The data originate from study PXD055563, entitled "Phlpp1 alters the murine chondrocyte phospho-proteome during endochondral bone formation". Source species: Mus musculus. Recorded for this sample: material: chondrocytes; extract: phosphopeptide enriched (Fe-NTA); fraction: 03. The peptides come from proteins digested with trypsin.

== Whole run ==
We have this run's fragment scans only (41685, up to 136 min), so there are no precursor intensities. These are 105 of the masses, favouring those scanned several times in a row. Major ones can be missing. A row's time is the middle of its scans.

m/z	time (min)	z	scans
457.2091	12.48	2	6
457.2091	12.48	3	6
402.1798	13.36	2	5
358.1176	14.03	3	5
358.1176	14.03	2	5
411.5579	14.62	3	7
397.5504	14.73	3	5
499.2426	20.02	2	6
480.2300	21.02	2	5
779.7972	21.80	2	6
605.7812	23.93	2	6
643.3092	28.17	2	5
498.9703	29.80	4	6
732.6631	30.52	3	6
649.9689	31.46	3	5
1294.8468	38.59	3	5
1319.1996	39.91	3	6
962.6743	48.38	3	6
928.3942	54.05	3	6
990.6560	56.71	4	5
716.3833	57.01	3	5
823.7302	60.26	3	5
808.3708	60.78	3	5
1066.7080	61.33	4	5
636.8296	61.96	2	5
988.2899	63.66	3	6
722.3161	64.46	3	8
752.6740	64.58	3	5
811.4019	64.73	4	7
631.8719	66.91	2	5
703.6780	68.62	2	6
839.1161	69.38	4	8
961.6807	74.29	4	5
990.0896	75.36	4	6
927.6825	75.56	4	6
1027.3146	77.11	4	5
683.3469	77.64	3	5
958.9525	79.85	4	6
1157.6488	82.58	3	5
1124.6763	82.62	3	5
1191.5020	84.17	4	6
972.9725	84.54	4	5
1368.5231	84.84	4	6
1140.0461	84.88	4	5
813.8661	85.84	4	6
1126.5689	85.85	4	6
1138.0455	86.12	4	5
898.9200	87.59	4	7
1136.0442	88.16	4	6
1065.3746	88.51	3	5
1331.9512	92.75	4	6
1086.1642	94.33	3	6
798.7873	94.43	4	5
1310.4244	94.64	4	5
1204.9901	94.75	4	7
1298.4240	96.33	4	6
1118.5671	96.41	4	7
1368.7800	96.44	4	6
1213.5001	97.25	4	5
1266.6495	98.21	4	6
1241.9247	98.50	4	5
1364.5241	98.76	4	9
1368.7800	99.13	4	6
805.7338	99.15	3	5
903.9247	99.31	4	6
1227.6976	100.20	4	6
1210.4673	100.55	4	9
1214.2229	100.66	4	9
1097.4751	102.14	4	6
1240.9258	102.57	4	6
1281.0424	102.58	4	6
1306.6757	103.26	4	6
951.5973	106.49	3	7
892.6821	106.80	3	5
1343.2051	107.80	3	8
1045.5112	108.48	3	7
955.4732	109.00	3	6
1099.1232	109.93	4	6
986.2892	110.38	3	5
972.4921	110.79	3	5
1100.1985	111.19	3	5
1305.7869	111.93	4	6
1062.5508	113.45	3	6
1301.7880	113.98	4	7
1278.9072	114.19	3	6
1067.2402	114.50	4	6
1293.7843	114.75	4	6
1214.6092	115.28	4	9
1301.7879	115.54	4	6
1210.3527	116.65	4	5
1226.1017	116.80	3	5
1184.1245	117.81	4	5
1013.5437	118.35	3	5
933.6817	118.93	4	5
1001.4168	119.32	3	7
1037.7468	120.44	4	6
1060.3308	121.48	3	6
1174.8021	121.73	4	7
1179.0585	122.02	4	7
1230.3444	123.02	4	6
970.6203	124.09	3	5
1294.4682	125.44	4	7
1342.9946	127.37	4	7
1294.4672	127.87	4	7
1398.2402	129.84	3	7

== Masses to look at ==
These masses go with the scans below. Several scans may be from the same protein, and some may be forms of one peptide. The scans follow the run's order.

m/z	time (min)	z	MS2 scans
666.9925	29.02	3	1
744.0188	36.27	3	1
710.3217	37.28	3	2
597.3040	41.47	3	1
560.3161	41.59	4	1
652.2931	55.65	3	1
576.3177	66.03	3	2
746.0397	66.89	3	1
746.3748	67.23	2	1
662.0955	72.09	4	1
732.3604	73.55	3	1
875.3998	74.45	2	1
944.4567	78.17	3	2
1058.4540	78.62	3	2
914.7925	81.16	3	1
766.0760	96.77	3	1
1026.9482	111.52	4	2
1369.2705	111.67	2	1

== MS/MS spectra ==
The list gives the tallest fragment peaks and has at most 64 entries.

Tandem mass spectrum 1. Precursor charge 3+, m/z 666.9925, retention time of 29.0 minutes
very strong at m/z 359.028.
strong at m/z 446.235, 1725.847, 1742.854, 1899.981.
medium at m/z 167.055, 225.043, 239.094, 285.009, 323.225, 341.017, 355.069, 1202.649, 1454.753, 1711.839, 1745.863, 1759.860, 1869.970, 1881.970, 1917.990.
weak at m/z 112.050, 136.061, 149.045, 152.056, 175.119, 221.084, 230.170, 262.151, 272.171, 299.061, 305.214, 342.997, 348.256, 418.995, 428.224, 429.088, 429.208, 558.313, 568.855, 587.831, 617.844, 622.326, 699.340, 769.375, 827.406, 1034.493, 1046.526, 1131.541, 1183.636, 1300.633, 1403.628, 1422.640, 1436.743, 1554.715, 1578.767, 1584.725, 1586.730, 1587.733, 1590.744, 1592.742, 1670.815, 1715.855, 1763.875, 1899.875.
Assigned peaks: none made
Candidates: unknown

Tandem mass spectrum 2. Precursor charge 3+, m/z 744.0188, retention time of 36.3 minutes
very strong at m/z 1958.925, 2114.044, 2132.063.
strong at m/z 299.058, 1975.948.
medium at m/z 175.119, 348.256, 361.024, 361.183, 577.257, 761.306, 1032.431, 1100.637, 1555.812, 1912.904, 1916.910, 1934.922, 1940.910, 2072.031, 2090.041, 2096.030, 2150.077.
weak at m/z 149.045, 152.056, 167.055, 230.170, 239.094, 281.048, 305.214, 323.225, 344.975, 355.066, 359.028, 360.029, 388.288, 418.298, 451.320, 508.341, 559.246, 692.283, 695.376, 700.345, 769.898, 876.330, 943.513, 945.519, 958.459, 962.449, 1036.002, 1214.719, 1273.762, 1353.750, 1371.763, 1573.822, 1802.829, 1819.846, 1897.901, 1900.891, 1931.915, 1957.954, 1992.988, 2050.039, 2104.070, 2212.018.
Assigned peaks: 175.12 = y1 +R, 361.18 = y3 +GE, 577.26 = y5 +SE, 692.28 = y6 +D, 418.30 = b1 +[TMTpro]-I, 1100.64 = b7, 1371.76 = b9 +RD, 559.25 = y5-H2O, 761.31 = y7-H3PO4, 876.33 = y8-H3PO4, 1032.43 = y9-H3PO4, 1353.75 = b9-H2O, 1555.81 = b11-H3PO4, 1957.95 = b15-H3PO4, 305.21 = intact tag
Candidates:
* [TMTpro]-IVSRPQDRDS[Phospho]DSEGER | almost certain, 99%
Source protein: Dedicator of cytokinesis protein 6 (Dock6, Q8VDR9)

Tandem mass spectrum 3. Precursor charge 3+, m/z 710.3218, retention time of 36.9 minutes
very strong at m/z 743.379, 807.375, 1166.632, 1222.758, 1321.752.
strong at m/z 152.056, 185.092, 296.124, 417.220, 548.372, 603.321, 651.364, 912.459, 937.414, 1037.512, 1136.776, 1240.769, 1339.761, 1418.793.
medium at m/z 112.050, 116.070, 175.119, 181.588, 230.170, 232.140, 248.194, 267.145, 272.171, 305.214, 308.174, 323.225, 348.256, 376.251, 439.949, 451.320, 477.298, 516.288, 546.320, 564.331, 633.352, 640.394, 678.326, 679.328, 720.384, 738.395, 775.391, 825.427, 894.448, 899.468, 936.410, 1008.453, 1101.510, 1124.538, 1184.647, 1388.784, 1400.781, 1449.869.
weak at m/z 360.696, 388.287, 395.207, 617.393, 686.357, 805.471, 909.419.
Assigned peaks: 175.12 = y1 +R, 232.14 = y2 +G, 417.22 = y4 +GQ, 516.29 = y5 +V, 603.32 = y6 +S, 807.38 = y8 +GM[Oxidation], 376.25 = b1 +[TMTpro]-A, 477.30 = b2 +T, 564.33 = b3 +S, 651.36 = b4 +S, 738.40 = b5 +S, 825.43 = b6 +S, 912.46 = b7 +S, 686.36 = y7-CH4SO, 743.38 = y8-CH4SO, 899.47 = y10-CH4SO, 546.32 = b3-H2O, 633.35 = b4-H2O, 720.38 = b5-H2O, 894.45 = b7-H2O, 348.26 = a1, 305.21 = intact tag
Candidates:
* [TMTpro]-ATSSSSSSS[Phospho]GVGM[Oxidation]SVGQGR | more likely than not, 75%
* [TMTpro]-ATSSSSSS[Phospho]SGVGM[Oxidation]SVGQGR | less likely, 20%
Too few site-determining ions to place the modification firmly.
Source protein: Lamin-B2 (Lmnb2, P21619)

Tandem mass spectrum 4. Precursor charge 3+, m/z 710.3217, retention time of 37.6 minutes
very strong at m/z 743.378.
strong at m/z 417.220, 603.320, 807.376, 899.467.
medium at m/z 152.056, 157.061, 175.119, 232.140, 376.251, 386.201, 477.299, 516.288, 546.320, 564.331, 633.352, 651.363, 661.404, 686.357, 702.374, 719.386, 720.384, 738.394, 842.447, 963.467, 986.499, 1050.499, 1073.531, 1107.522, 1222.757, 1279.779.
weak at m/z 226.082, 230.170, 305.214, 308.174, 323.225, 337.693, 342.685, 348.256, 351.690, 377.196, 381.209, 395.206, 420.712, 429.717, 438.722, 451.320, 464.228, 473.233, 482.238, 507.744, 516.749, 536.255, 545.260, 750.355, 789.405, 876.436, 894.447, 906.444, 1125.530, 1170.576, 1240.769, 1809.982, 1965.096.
Assigned peaks: 175.12 = y1 +R, 232.14 = y2 +G, 417.22 = y4 +GQ, 516.29 = y5 +V, 603.32 = y6 +S, 750.36 = y7 +M[Oxidation], 807.38 = y8 +G, 906.44 = y9 +V, 963.47 = y10 +G, 482.24 = y10(2+), 1050.50 = y11 +S, 376.25 = b1 +[TMTpro]-A, 477.30 = b2 +T, 564.33 = b3 +S, 651.36 = b4 +S, 738.39 = b5 +S, 686.36 = y7-CH4SO, 743.38 = y8-CH4SO, 842.45 = y9-CH4SO, 899.47 = y10-CH4SO, 473.23 = y10-H2O(2+), 986.50 = y11-CH4SO, 516.75 = y11-H2O(2+), 1073.53 = y12-CH4SO, 546.32 = b3-H2O, 633.35 = b4-H2O, 720.38 = b5-H2O, 894.45 = b7-H3PO4, 1125.53 = b10-H3PO4, 348.26 = a1, 305.21 = intact tag
Candidates:
* [TMTpro]-ATSSSSS[Phospho]SSGVGM[Oxidation]SVGQGR | about even, 40%
* [TMTpro]-ATSSSS[Phospho]SSSGVGM[Oxidation]SVGQGR | less likely, 35%
* [TMTpro]-ATSSSSSS[Phospho]SGVGM[Oxidation]SVGQGR | less likely, 15%
Too few site-determining ions to place the modification firmly.
Source protein: Lamin-B2 (Lmnb2, P21619)

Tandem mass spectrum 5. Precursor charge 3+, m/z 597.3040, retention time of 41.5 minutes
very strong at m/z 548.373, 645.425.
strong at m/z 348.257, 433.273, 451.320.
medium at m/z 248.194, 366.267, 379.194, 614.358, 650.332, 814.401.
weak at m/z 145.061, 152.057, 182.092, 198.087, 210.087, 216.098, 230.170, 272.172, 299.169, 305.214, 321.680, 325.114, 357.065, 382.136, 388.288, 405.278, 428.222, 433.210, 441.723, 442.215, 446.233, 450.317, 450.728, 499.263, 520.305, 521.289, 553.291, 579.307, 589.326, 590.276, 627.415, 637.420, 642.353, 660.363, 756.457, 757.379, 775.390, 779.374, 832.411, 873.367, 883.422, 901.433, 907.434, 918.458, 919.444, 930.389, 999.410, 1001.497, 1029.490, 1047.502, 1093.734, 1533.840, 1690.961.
Assigned peaks: 451.32 = y1 +K[TMTpro], 548.37 = y2 +P, 645.43 = y3 +P, 433.27 = b1 +[TMTpro]-Q, 520.31 = b2 +S, 873.37 = b5 +S[Phospho]AD, 930.39 = b6 +G, 627.42 = y3-H2O, 756.46 = y4-NH3, 589.33 = b3-H3PO4, 660.36 = b4-H3PO4, 775.39 = b5-H3PO4, 832.41 = b6-H3PO4, 919.44 = b7-H3PO4, 999.41 = b7-H2O, 1047.50 = b8-H3PO4, 405.28 = a1, 145.06 = internal GS, 198.09 = internal SQ-H2O, 216.10 = internal SQ, 305.21 = intact tag
Candidates:
* [TMTpro]-QSS[Phospho]ADGSQPPK[TMTpro] | almost certain, 98%
Source protein: Retinoblastoma-binding protein 5 (Rbbp5, Q8BX09)

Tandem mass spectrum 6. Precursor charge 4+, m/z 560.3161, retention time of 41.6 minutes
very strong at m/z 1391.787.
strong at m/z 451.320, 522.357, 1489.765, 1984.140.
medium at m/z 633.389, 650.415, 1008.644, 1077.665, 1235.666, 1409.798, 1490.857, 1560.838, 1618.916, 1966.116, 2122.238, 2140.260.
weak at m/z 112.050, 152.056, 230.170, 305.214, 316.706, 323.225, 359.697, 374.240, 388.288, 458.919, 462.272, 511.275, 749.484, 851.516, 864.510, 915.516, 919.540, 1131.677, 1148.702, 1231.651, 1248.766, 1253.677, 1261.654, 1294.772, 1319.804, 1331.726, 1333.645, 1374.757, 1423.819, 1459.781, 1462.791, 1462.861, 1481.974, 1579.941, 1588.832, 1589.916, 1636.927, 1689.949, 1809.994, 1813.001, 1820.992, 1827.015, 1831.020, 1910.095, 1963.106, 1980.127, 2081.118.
Assigned peaks: 451.32 = y1 +K[TMTpro], 522.36 = y2 +A, 650.42 = y3 +Q, 749.48 = y4 +V, 864.51 = y5 +D, 1008.64 = b3 +[TMTpro]-RK[TMTpro]D, 458.92 = b6(3+) +S[Phospho]AQ, 1489.77 = b7 +D, 1588.83 = b8 +V, 633.39 = y3-NH3, 1077.67 = b4-H3PO4, 1148.70 = b5-H3PO4, 1391.79 = b7-H3PO4, 1490.86 = b8-H3PO4, 1618.92 = b9-H3PO4, 1689.95 = b10-H3PO4, 1560.84 = a8, 305.21 = intact tag
Candidates:
* [TMTpro]-RK[TMTpro]DS[Phospho]AQDVQAK[TMTpro] | almost certain, 99%
Source protein: Protein flightless-1 homolog (Flii, Q9JJ28)

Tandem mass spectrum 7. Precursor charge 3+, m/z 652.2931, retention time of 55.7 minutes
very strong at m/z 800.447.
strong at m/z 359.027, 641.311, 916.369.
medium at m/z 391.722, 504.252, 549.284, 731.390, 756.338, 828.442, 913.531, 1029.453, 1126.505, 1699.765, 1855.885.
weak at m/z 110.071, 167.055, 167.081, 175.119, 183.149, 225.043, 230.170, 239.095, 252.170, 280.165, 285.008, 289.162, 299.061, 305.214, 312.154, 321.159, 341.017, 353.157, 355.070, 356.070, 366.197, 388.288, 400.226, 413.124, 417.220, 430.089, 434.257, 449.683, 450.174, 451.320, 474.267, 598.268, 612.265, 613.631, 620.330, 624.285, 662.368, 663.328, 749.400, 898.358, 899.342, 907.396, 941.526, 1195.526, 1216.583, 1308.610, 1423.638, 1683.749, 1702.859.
Assigned peaks: 175.12 = y1 +R, 289.16 = y2 +N, 417.22 = y3 +Q, 504.25 = y4 +S, 641.31 = y5 +H, 321.16 = y5(2+), 756.34 = y6 +D, 916.37 = y7 +C[Carbamidomethyl], 1029.45 = y8 +I, 1126.51 = y9 +P, 434.26 = b1 +[TMTpro]-E, 549.28 = b2 +D, 662.37 = b3 +L, 624.29 = y5-NH3, 312.15 = y5-H2O(2+), 898.36 = y7-H2O, 899.34 = y7-NH3, 449.68 = y7-H2O(2+), 450.17 = y7-NH3(2+), 1195.53 = y10-H3PO4, 598.27 = y10-H3PO4(2+), 1308.61 = y11-H3PO4, 1423.64 = y12-H3PO4, 731.39 = b4-H3PO4, 828.44 = b5-H3PO4, 941.53 = b6-H3PO4, 1216.58 = b8-H3PO4, 353.16 = internal HSQ, 413.12 = internal C[Carbamidomethyl]DH, 110.07 = imm. H, 305.21 = intact tag
Candidates:
* [TMTpro]-EDLS[Phospho]PIC[Carbamidomethyl]DHSQNR | almost certain, 99%
Source protein: Tyrosine-protein phosphatase non-receptor type 2 (Ptpn2, Q06180)

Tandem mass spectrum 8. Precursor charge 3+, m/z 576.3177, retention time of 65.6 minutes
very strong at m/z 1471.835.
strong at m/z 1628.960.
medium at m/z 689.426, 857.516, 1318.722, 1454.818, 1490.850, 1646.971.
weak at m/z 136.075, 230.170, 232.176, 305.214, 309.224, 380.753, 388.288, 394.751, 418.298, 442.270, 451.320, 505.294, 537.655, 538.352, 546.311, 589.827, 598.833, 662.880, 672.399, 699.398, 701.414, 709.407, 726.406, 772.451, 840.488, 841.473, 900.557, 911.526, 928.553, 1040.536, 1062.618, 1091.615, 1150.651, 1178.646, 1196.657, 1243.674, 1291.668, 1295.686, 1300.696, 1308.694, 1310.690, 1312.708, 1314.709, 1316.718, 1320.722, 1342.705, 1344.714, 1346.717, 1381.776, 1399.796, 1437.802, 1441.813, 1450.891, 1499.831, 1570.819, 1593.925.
Assigned peaks: 451.32 = y1 +K[TMTpro], 538.35 = y2 +S, 701.41 = y3 +Y, 772.45 = y4 +A, 418.30 = b1 +[TMTpro]-L, 689.43 = b3 +RD, 394.75 = b4(2+) +V, 841.47 = y5-H3PO4, 672.40 = b3-NH3, 857.52 = b5-H3PO4, 928.55 = b6-H3PO4, 1091.62 = b7-H3PO4, 546.31 = b7-H3PO4(2+), 1178.65 = b8-H3PO4, 589.83 = b8-H3PO4(2+), 136.08 = imm. Y, 305.21 = intact tag
Candidates:
* [TMTpro]-LRDVS[Phospho]AYSK[TMTpro] | almost certain, 99%
Source protein: Plectin (Plec, Q9QXS1)

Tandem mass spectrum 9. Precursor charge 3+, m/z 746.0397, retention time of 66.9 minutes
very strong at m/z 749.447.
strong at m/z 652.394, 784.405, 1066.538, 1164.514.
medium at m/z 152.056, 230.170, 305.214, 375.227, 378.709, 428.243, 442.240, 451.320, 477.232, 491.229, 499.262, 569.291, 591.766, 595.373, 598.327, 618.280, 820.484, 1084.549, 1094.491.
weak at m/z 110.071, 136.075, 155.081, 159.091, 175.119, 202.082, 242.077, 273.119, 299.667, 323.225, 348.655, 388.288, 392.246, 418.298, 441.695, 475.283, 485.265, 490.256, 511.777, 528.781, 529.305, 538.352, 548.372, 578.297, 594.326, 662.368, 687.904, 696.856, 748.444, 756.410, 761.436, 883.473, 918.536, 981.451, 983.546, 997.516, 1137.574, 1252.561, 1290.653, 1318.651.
Assigned peaks: 451.32 = y1 +K[TMTpro], 538.35 = y2 +S, 595.37 = y3 +G, 652.39 = y4 +G, 749.45 = y5 +P, 375.23 = y5(2+), 820.48 = y6 +A, 983.55 = y7 +Y, 392.25 = b1 +[TMTpro]-S, 529.31 = b2 +H, 348.66 = b3(2+) +S[Phospho], 441.70 = b4(2+) +W, 981.45 = b5 +V, 491.23 = b5(2+), 591.77 = b7(2+) +NS, 598.33 = b3-H3PO4, 299.67 = b3-H3PO4(2+), 784.41 = b4-H3PO4, 883.47 = b5-H3PO4, 442.24 = b5-H3PO4(2+), 997.52 = b6-H3PO4, 499.26 = b6-H3PO4(2+), 1084.55 = b7-H3PO4, 1164.51 = b7-H2O, 578.30 = b8-H3PO4(2+), 618.28 = b8-H2O(2+), 1318.65 = b9-H3PO4, 155.08 = internal PG, 202.08 = internal NS, 273.12 = internal NSA, 110.07 = imm. H, 136.08 = imm. Y, 159.09 = imm. W, 305.21 = intact tag
Candidates:
* [TMTpro]-SHS[Phospho]WVNSAYAPGGSK[TMTpro] | almost certain, 99%
Source protein: Dedicator of cytokinesis protein 6 (Dock6, Q8VDR9)

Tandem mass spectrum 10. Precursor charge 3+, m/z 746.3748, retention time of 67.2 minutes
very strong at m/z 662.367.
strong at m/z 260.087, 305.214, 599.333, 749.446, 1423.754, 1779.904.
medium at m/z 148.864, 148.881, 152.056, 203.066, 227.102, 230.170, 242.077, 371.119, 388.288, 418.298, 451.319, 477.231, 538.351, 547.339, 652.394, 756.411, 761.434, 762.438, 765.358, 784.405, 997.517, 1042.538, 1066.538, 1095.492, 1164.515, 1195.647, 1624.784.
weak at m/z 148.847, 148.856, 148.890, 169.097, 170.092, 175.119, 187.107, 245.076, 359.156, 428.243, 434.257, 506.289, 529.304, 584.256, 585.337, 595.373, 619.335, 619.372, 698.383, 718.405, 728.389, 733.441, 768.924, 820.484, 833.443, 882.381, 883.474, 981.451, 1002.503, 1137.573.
Assigned peaks: 451.32 = y1 +K[TMTpro], 538.35 = y2 +S, 595.37 = y3 +G, 652.39 = y4 +G, 749.45 = y5 +P, 820.48 = y6 +A, 529.30 = b2 +[TMTpro]-SH, 882.38 = b4 +S[Phospho]W, 981.45 = b5 +V, 1095.49 = b6 +N, 784.41 = b4-H3PO4, 883.47 = b5-H3PO4, 997.52 = b6-H3PO4, 1164.52 = b7-H2O, 305.21 = intact tag
Candidates:
* [TMTpro]-SHS[Phospho]WVNSAYAPGGSK[TMTpro] at M+1 | almost certain, 99%
Source protein: Dedicator of cytokinesis protein 6 (Dock6, Q8VDR9)

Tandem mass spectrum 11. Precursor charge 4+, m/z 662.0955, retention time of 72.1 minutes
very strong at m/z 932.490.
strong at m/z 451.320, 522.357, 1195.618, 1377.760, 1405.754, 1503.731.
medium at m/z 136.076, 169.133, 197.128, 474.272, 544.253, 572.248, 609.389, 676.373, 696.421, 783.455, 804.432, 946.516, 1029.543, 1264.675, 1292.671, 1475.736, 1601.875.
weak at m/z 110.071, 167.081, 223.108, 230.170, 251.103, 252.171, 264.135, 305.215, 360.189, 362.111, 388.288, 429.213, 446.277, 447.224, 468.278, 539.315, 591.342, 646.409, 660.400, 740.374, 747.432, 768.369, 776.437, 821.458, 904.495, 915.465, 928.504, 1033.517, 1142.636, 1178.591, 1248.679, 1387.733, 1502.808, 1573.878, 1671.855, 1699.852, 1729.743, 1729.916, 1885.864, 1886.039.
Assigned peaks: 451.32 = y1 +K[TMTpro], 522.36 = y2 +A, 609.39 = y3 +S, 696.42 = y4 +S, 783.46 = y5 +S, 946.52 = y6 +Y, 1142.64 = y8 +PV, 468.28 = b1 +[TMTpro]-Y, 539.32 = b2 +A, 676.37 = b3 +H, 804.43 = b4 +Q, 932.49 = b5 +Q, 1029.54 = b6 +P, 1503.73 = b10, 1699.85 = b12 +PV, 928.50 = y6-H2O, 915.47 = b5-NH3, 1195.62 = b8-H3PO4, 1292.67 = b9-H3PO4, 1405.75 = b10-H3PO4, 1502.81 = b11-H3PO4, 1601.88 = b12-H3PO4, 776.44 = a4, 904.50 = a5, 1475.74 = a10, 1671.86 = a12, 169.13 = internal PV-CO, 197.13 = internal PV, 223.11 = internal YS-CO, 251.10 = internal YS, 360.19 = internal PVY, 362.11 = internal PPS[Phospho], 447.22 = internal PVYS, 572.25 = internal PPS[Phospho]PL, 110.07 = imm. H, 136.08 = imm. Y, 305.22 = intact tag
Candidates:
* [TMTpro]-YAHQQPPS[Phospho]PLPVYSSSAK[TMTpro] | almost certain, 99%
Source protein: Paxillin (Pxn, Q8VI36)

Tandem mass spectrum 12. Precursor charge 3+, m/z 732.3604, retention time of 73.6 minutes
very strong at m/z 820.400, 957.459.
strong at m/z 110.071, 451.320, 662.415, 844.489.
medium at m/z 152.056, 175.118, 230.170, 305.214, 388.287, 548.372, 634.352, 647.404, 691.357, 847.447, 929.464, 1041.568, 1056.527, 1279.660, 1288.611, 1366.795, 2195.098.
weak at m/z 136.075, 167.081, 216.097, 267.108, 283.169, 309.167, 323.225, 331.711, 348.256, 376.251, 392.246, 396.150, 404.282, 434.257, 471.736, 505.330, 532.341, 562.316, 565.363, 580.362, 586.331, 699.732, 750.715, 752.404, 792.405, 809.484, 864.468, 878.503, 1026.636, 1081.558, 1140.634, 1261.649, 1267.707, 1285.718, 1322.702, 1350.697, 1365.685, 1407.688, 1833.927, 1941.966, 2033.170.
Assigned peaks: 451.32 = y1 +K[TMTpro], 565.36 = y2 +N, 662.42 = y3 +P, 331.71 = y3(2+), 809.48 = y4 +F, 376.25 = b1 +[TMTpro]-A, 562.32 = b3 +GE, 691.36 = b4 +E, 820.40 = b5 +E, 957.46 = b6 +H, 1056.53 = b7 +V, 878.50 = y5-H3PO4, 1041.57 = y6-H3PO4, 1140.63 = y7-H3PO4, 1288.61 = b9-H3PO4, 348.26 = a1, 792.41 = a5, 929.46 = a6, 267.11 = internal EH, 396.15 = internal EEH, 110.07 = imm. H, 136.08 = imm. Y, 305.21 = intact tag
Candidates:
* [TMTpro]-AGEEEHVYS[Phospho]FPNK[TMTpro] | almost certain, 99%
Source protein: Paxillin (Pxn, Q8VI36)

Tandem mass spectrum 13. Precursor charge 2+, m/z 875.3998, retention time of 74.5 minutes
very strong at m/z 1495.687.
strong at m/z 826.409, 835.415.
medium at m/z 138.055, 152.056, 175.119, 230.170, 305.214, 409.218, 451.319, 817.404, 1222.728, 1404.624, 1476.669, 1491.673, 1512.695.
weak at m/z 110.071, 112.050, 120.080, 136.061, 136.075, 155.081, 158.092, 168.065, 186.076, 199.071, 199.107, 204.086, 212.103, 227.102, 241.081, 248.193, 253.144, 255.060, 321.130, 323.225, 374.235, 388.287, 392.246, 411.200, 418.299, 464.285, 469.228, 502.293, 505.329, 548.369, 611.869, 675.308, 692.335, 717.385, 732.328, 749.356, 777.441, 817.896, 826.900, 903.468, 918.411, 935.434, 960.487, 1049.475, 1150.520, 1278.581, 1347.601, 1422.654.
Assigned peaks: 175.12 = y1 +R, 409.22 = y3 +SF, 692.34 = y6 +PGE, 749.36 = y7 +G, 935.43 = y8 +W, 1049.48 = y9 +N, 1150.52 = y10 +T, 1278.58 = y11 +Q, 158.09 = y1-NH3, 675.31 = y6-NH3, 732.33 = y7-NH3, 918.41 = y8-NH3, 502.29 = b2-H3PO4, 717.39 = b4-H3PO4, 903.47 = b5-H3PO4, 960.49 = b6-H3PO4, 826.41 = precursor-H3PO4(2+), 212.10 = internal GPG, 120.08 = imm. F, 305.21 = intact tag
Candidates:
* [TMTpro]-S[Phospho]QTNWGPGESFR | almost certain, 98%
Source protein: Lamin-B2 (Lmnb2, P21619)

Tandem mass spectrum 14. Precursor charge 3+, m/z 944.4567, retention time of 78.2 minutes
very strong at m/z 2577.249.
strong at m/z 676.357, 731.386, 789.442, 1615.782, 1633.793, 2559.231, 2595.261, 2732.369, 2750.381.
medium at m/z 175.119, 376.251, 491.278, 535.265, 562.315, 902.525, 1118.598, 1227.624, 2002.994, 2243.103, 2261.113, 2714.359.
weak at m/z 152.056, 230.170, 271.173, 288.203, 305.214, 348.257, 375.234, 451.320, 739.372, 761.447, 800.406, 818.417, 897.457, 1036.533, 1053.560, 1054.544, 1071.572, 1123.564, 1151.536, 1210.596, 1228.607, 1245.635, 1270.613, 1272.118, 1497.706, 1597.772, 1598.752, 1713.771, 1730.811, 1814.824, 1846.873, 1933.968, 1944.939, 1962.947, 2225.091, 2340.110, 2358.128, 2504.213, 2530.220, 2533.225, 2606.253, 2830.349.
Assigned peaks: 175.12 = y1 +R, 288.20 = y2 +L, 375.23 = y3 +S, 535.27 = y4 +C[Carbamidomethyl], 731.39 = y6 +PV, 818.42 = y7 +S, 1071.57 = y9 +PR, 1245.64 = y11 +SS, 1713.77 = y15, 376.25 = b1 +[TMTpro]-A, 491.28 = b2 +D, 562.32 = b3 +A, 676.36 = b4 +N, 789.44 = b5 +L, 902.53 = b6 +L, 1118.60 = b8 +TD, 271.17 = y2-NH3, 800.41 = y7-H2O, 1053.56 = y9-H2O, 1054.54 = y9-NH3, 1227.62 = y11-H2O, 1228.61 = y11-NH3, 1615.78 = y15-H3PO4, 1730.81 = y16-H3PO4, 1944.94 = y18-H3PO4, 2243.10 = y21-H3PO4, 2358.13 = y22-H3PO4, 2002.99 = b17-H3PO4, 348.26 = a1, 761.45 = a5, 305.21 = intact tag
Candidates:
* [TMTpro]-ADANLLTDT[Phospho]GTESSPRSPVC[Carbamidomethyl]SLR | about even, 55%
* [TMTpro]-ADANLLTDTGT[Phospho]ESSPRSPVC[Carbamidomethyl]SLR | less likely, 25%
* [TMTpro]-ADANLLTDTGTESS[Phospho]PRSPVC[Carbamidomethyl]SLR | less likely, 15%
Too few site-determining ions to place the modification firmly.
Source protein: Exosome complex component RRP46 (Exosc5, Q9CRA8)

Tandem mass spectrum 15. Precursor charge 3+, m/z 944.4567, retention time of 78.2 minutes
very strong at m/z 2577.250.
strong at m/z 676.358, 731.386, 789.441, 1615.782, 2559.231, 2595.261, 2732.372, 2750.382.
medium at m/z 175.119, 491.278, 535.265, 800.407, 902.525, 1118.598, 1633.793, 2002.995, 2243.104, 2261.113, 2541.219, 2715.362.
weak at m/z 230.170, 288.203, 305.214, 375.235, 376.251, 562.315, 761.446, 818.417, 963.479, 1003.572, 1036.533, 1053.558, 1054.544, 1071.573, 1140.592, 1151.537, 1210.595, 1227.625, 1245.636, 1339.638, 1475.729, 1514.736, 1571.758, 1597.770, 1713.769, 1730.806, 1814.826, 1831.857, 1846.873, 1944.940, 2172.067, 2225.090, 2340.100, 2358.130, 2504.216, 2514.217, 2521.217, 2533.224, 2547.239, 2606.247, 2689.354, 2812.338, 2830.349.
Assigned peaks: 175.12 = y1 +R, 288.20 = y2 +L, 375.24 = y3 +S, 535.27 = y4 +C[Carbamidomethyl], 731.39 = y6 +PV, 818.42 = y7 +S, 1071.57 = y9 +PR, 1713.77 = y15, 376.25 = b1 +[TMTpro]-A, 491.28 = b2 +D, 562.32 = b3 +A, 676.36 = b4 +N, 789.44 = b5 +L, 902.53 = b6 +L, 1003.57 = b7 +T, 1118.60 = b8 +D, 800.41 = y7-H2O, 1053.56 = y9-H2O, 1054.54 = y9-NH3, 1140.59 = y10-H3PO4, 1227.63 = y11-H3PO4, 1514.74 = y14-H3PO4, 1615.78 = y15-H3PO4, 1730.81 = y16-H3PO4, 1831.86 = y17-H3PO4, 1944.94 = y18-H3PO4, 2172.07 = y20-H3PO4, 2243.10 = y21-H3PO4, 2358.13 = y22-H3PO4, 2003.00 = b17-H3PO4, 761.45 = a5, 305.21 = intact tag
Candidates:
* [TMTpro]-ADANLLTDTGTESS[Phospho]PRSPVC[Carbamidomethyl]SLR | more likely than not, 70%
* [TMTpro]-ADANLLTDT[Phospho]GTESSPRSPVC[Carbamidomethyl]SLR | less likely, 15%
* [TMTpro]-ADANLLTDTGTESSPRS[Phospho]PVC[Carbamidomethyl]SLR | less likely, 5%
Too few site-determining ions to place the modification firmly.
Source protein: Exosome complex component RRP46 (Exosc5, Q9CRA8)

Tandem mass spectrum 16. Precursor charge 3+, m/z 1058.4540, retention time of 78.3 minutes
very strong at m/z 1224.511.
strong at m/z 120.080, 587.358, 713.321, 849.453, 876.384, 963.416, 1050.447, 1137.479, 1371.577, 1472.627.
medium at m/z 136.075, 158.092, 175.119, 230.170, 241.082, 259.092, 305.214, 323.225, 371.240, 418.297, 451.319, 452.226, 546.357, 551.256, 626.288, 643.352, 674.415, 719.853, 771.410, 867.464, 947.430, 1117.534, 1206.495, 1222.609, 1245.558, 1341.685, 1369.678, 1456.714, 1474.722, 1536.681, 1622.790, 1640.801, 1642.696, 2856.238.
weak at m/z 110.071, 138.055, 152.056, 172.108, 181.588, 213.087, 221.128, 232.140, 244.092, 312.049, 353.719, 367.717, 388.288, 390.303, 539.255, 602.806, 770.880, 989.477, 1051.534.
Assigned peaks: 175.12 = y1 +R, 232.14 = y2 +G, 452.23 = y4 +GY, 539.26 = y5 +S, 626.29 = y6 +S, 713.32 = y7 +S, 876.38 = y8 +Y, 963.42 = y9 +S, 1050.45 = y10 +S, 1137.48 = y11 +S, 1224.51 = y12 +S, 1371.58 = y13 +F, 1472.63 = y14 +T, 947.43 = b5, 158.09 = y1-NH3, 1206.50 = y12-H2O, 1642.70 = y16-CH4SO, 587.36 = b3-H3PO4, 367.72 = b4-H3PO4(2+), 849.45 = b5-H3PO4, 551.26 = b7-H2O(2+), 1245.56 = b9-H2O, 1222.61 = b10-H3PO4, 1369.68 = b11-H3PO4, 1456.71 = b12-H3PO4, 1536.68 = b12-H2O, 120.08 = imm. F, 136.08 = imm. Y, 305.21 = intact tag
Candidates:
* [TMTpro]-RGS[Phospho]FDATGSGFSM[Oxidation]TFSSSSYSSSGYGR | almost certain, 98%
Source protein: Plectin (Plec, Q9QXS1)

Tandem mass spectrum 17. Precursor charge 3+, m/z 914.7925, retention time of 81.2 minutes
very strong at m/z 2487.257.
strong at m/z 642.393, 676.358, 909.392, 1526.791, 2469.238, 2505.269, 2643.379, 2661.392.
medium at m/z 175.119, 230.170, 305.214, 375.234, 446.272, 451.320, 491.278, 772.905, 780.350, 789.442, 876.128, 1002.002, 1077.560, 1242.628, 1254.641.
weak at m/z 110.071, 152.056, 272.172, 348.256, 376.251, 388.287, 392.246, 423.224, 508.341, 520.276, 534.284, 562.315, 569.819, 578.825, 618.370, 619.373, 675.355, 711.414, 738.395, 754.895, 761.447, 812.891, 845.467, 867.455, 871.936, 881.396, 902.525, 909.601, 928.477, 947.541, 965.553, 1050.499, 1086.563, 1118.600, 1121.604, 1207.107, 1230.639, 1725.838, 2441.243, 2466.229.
Assigned peaks: 175.12 = y1 +R, 375.23 = y3 +SL, 376.25 = b1 +[TMTpro]-A, 491.28 = b2 +D, 562.32 = b3 +A, 676.36 = b4 +N, 789.44 = b5 +L, 902.53 = b6 +L, 1118.60 = b8 +TD, 1002.00 = b17-H2O(2+), 348.26 = a1, 761.45 = a5, 305.21 = intact tag
Candidates:
* [TMTpro]-ADANLLTDTGTESSPRSPVC[Trioxidation]SLR | less likely, 30%
* other | more likely than not, 70%
Source protein: Exosome complex component RRP46 (Exosc5, Q9CRA8), if the peptide is right

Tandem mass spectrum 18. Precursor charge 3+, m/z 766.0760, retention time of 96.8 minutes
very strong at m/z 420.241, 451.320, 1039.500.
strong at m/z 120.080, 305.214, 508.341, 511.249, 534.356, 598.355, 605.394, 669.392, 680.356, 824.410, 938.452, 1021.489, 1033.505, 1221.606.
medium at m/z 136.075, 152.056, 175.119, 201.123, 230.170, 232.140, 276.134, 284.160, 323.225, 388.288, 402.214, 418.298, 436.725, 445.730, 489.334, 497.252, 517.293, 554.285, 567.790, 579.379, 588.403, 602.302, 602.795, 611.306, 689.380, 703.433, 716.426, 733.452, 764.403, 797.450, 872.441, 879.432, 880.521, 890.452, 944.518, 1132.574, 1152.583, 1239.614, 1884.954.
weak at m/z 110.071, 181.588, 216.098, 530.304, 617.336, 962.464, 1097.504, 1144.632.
Assigned peaks: 451.32 = y1 +K[TMTpro], 598.36 = y2 +M[Oxidation], 669.39 = y3 +A, 797.45 = y4 +Q, 944.52 = y5 +F, 1144.63 = y7 +SL, 420.24 = b1 +[TMTpro]-D, 517.29 = b2 +P, 680.36 = b3 +Y, 824.41 = b5 +SG, 938.45 = b6 +N, 1039.50 = b7 +T, 1152.58 = b8 +I, 1239.61 = b9 +S, 534.36 = y2-CH4SO, 605.39 = y3-CH4SO, 733.45 = y4-CH4SO, 880.52 = y5-CH4SO, 1021.49 = b7-H2O, 1221.61 = b9-H2O, 201.12 = internal IS, 216.10 = internal NT, 276.13 = internal FQ, 120.08 = imm. F, 136.08 = imm. Y, 305.21 = intact tag
Candidates:
* [TMTpro]-DPYSGNTISLFQAM[Oxidation]K[TMTpro] | almost certain, 99%
Source protein: Plectin (Plec, Q9QXS1)

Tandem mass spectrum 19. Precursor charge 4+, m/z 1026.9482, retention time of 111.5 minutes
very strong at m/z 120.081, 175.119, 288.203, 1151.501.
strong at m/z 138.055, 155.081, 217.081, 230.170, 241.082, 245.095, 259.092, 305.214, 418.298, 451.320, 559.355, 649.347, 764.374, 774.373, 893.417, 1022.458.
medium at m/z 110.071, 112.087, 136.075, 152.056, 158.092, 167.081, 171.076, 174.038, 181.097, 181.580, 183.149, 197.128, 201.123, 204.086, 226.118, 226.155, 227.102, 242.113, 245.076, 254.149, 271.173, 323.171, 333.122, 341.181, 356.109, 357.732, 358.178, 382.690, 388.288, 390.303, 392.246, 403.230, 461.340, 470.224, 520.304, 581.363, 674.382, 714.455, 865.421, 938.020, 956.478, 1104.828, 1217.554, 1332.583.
Assigned peaks: 175.12 = y1 +R, 288.20 = y2 +L, 403.23 = y3 +D, 774.37 = y6 +NQE, 392.25 = b1 +[TMTpro]-S, 520.30 = b2 +Q, 649.35 = b3 +E, 764.37 = b4 +D, 893.42 = b5 +E, 1022.46 = b6 +E, 1151.50 = b7 +E, 158.09 = y1-NH3, 271.17 = y2-NH3, 956.48 = y8-H3PO4, 1217.55 = y10-H3PO4, 1332.58 = y11-H3PO4, 865.42 = a5, 155.08 = internal PG, 201.12 = internal IS, 217.08 = internal SE, 241.08 = internal EE-H2O, 242.11 = internal SPG, 245.08 = internal ED, 254.15 = internal PGV, 259.09 = internal EE, 341.18 = internal SPGV, 470.22 = internal PGVSE, 112.09 = imm. R-NH3, 120.08 = imm. F, 305.21 = intact tag
Candidates:
* [TMTpro]-SQEDEEEISTSPGVSEFVSDAFDTC[Carbamidomethyl]S[Phospho]LNQEDLR | highly likely, 85%
* other | less likely, 15%
Source protein: Synapse-associated protein 1 (Syap1, Q9D5V6)

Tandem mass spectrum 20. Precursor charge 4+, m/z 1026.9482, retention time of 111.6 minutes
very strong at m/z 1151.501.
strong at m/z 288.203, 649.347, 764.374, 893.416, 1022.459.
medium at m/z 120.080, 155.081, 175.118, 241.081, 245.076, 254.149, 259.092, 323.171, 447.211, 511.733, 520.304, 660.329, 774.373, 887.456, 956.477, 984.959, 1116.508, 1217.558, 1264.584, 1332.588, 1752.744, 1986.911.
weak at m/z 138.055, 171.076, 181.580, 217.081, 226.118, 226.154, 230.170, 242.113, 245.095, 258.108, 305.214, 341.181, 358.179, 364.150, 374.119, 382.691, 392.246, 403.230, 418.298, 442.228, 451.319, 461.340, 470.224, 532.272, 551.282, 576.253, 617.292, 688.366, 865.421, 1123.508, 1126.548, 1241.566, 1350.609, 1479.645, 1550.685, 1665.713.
Same precursor as scan 19 and at about the same time. Shared peaks include that scan's b4, b5, b6, b7, y1, y2, y3 and y6.
Assigned peaks: 175.12 = y1 +R, 288.20 = y2 +L, 403.23 = y3 +D, 532.27 = y4 +E, 660.33 = y5 +Q, 774.37 = y6 +N, 887.46 = y7 +L, 392.25 = b1 +[TMTpro]-S, 520.30 = b2 +Q, 649.35 = b3 +E, 764.37 = b4 +D, 893.42 = b5 +E, 1022.46 = b6 +E, 1151.50 = b7 +E, 1264.58 = b8 +I, 956.48 = y8-H3PO4, 1116.51 = y9-H3PO4, 1217.56 = y10-H3PO4, 1332.59 = y11-H3PO4, 1479.65 = y12-H3PO4, 1550.69 = y13-H3PO4, 1665.71 = y14-H3PO4, 1752.74 = y15-H3PO4, 865.42 = a5, 1123.51 = a7, 155.08 = internal PG, 217.08 = internal SE, 241.08 = internal EE-H2O, 242.11 = internal SPG, 245.08 = internal ED, 254.15 = internal PGV, 258.11 = internal QE, 259.09 = internal EE, 341.18 = internal SPGV, 364.15 = internal SEF, 374.12 = internal EDE, 470.22 = internal PGVSE, 617.29 = internal PGVSEF, 120.08 = imm. F, 305.21 = intact tag
Candidates:
* [TMTpro]-SQEDEEEISTSPGVSEFVSDAFDTC[Carbamidomethyl]S[Phospho]LNQEDLR | almost certain, 98%
Source protein: Synapse-associated protein 1 (Syap1, Q9D5V6)

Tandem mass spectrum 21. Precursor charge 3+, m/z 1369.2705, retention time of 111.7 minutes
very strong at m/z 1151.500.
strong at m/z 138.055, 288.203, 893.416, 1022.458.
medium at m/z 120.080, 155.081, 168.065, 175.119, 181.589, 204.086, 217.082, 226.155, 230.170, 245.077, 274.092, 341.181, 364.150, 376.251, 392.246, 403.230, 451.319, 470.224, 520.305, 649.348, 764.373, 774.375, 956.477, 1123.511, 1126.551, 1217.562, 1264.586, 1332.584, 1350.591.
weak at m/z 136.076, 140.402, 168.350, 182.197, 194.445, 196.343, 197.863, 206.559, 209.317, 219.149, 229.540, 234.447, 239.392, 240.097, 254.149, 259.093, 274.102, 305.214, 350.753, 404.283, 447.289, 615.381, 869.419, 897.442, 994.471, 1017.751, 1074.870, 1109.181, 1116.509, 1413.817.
Assigned peaks: 175.12 = y1 +R, 288.20 = y2 +L, 403.23 = y3 +D, 774.38 = y6 +NQE, 392.25 = b1 +[TMTpro]-S, 520.31 = b2 +Q, 649.35 = b3 +E, 764.37 = b4 +D, 893.42 = b5 +E, 1022.46 = b6 +E, 1151.50 = b7 +E, 1264.59 = b8 +I, 956.48 = y8-H3PO4, 1116.51 = y9-H3PO4, 1217.56 = y10-H3PO4, 1332.58 = y11-H3PO4, 1123.51 = a7, 155.08 = internal PG, 217.08 = internal SE, 245.08 = internal ED, 254.15 = internal PGV, 259.09 = internal EE, 274.10 = internal SDA, 341.18 = internal SPGV, 364.15 = internal SEF, 470.22 = internal PGVSE, 120.08 = imm. F, 305.21 = intact tag
Candidates:
* [TMTpro]-SQEDEEEISTSPGVSEFVSDAFDTC[Carbamidomethyl]S[Phospho]LNQEDLR at M+1 | highly likely, 85%
* other | less likely, 15%
Source protein: Synapse-associated protein 1 (Syap1, Q9D5V6)

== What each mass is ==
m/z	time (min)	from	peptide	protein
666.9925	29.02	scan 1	not assigned	-
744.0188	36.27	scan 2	[TMTpro]-IVSRPQDRDS[Phospho]DSEGER	Dock6
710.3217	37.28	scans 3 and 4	[TMTpro]-ATSSSSSSS[Phospho]GVGM[Oxidation]SVGQGR (site uncertain)	Lmnb2
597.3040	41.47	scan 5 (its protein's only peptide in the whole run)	[TMTpro]-QSS[Phospho]ADGSQPPK[TMTpro]	Rbbp5 (rests on one peptide)
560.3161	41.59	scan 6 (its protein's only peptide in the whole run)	[TMTpro]-RK[TMTpro]DS[Phospho]AQDVQAK[TMTpro]	Flii (rests on one peptide)
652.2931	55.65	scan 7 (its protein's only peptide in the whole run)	[TMTpro]-EDLS[Phospho]PIC[Carbamidomethyl]DHSQNR	Ptpn2 (rests on one peptide)
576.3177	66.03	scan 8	[TMTpro]-LRDVS[Phospho]AYSK[TMTpro]	Plec
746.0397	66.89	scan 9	[TMTpro]-SHS[Phospho]WVNSAYAPGGSK[TMTpro]	Dock6
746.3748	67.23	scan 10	[TMTpro]-SHS[Phospho]WVNSAYAPGGSK[TMTpro] at M+1	Dock6
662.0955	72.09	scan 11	[TMTpro]-YAHQQPPS[Phospho]PLPVYSSSAK[TMTpro]	Pxn
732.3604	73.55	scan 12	[TMTpro]-AGEEEHVYS[Phospho]FPNK[TMTpro]	Pxn
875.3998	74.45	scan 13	[TMTpro]-S[Phospho]QTNWGPGESFR	Lmnb2
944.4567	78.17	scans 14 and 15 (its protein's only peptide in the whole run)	[TMTpro]-ADANLLTDTGTESS[Phospho]PRSPVC[Carbamidomethyl]SLR (site uncertain)	Exosc5 (rests on one peptide)
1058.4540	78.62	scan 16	[TMTpro]-RGS[Phospho]FDATGSGFSM[Oxidation]TFSSSSYSSSGYGR	Plec
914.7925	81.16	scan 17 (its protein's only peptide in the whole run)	[TMTpro]-ADANLLTDTGTESSPRSPVC[Trioxidation]SLR (only a guess)	Exosc5, if the peptide is right (rests on one peptide)
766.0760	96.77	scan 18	[TMTpro]-DPYSGNTISLFQAM[Oxidation]K[TMTpro]	Plec
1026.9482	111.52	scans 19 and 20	[TMTpro]-SQEDEEEISTSPGVSEFVSDAFDTC[Carbamidomethyl]S[Phospho]LNQEDLR	Syap1
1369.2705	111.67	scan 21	[TMTpro]-SQEDEEEISTSPGVSEFVSDAFDTC[Carbamidomethyl]S[Phospho]LNQEDLR at M+1	Syap1

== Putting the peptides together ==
- Scans 2, 9 and 10: 2 peptides of Dedicator of cytokinesis protein 6 (Dock6, Q8VDR9). These scans cover residues 404-419 and 909-923 of its 2080 residues.
- Scans 3, 4 and 13: 2 peptides of Lamin-B2 (Lmnb2, P21619). These scans cover residues 395-413 and 526-537 of its 596 residues.
- Scans 8, 16 and 18: 3 peptides of Plectin (Plec, Q9QXS1). These scans cover residues 3582-3596, 4569-4577 and 4647-4673 of its 4691 residues.
- Scans 11 and 12: 2 peptides of Paxillin (Pxn, Q8VI36). These scans cover residues 76-93 and 111-123 of its 591 residues.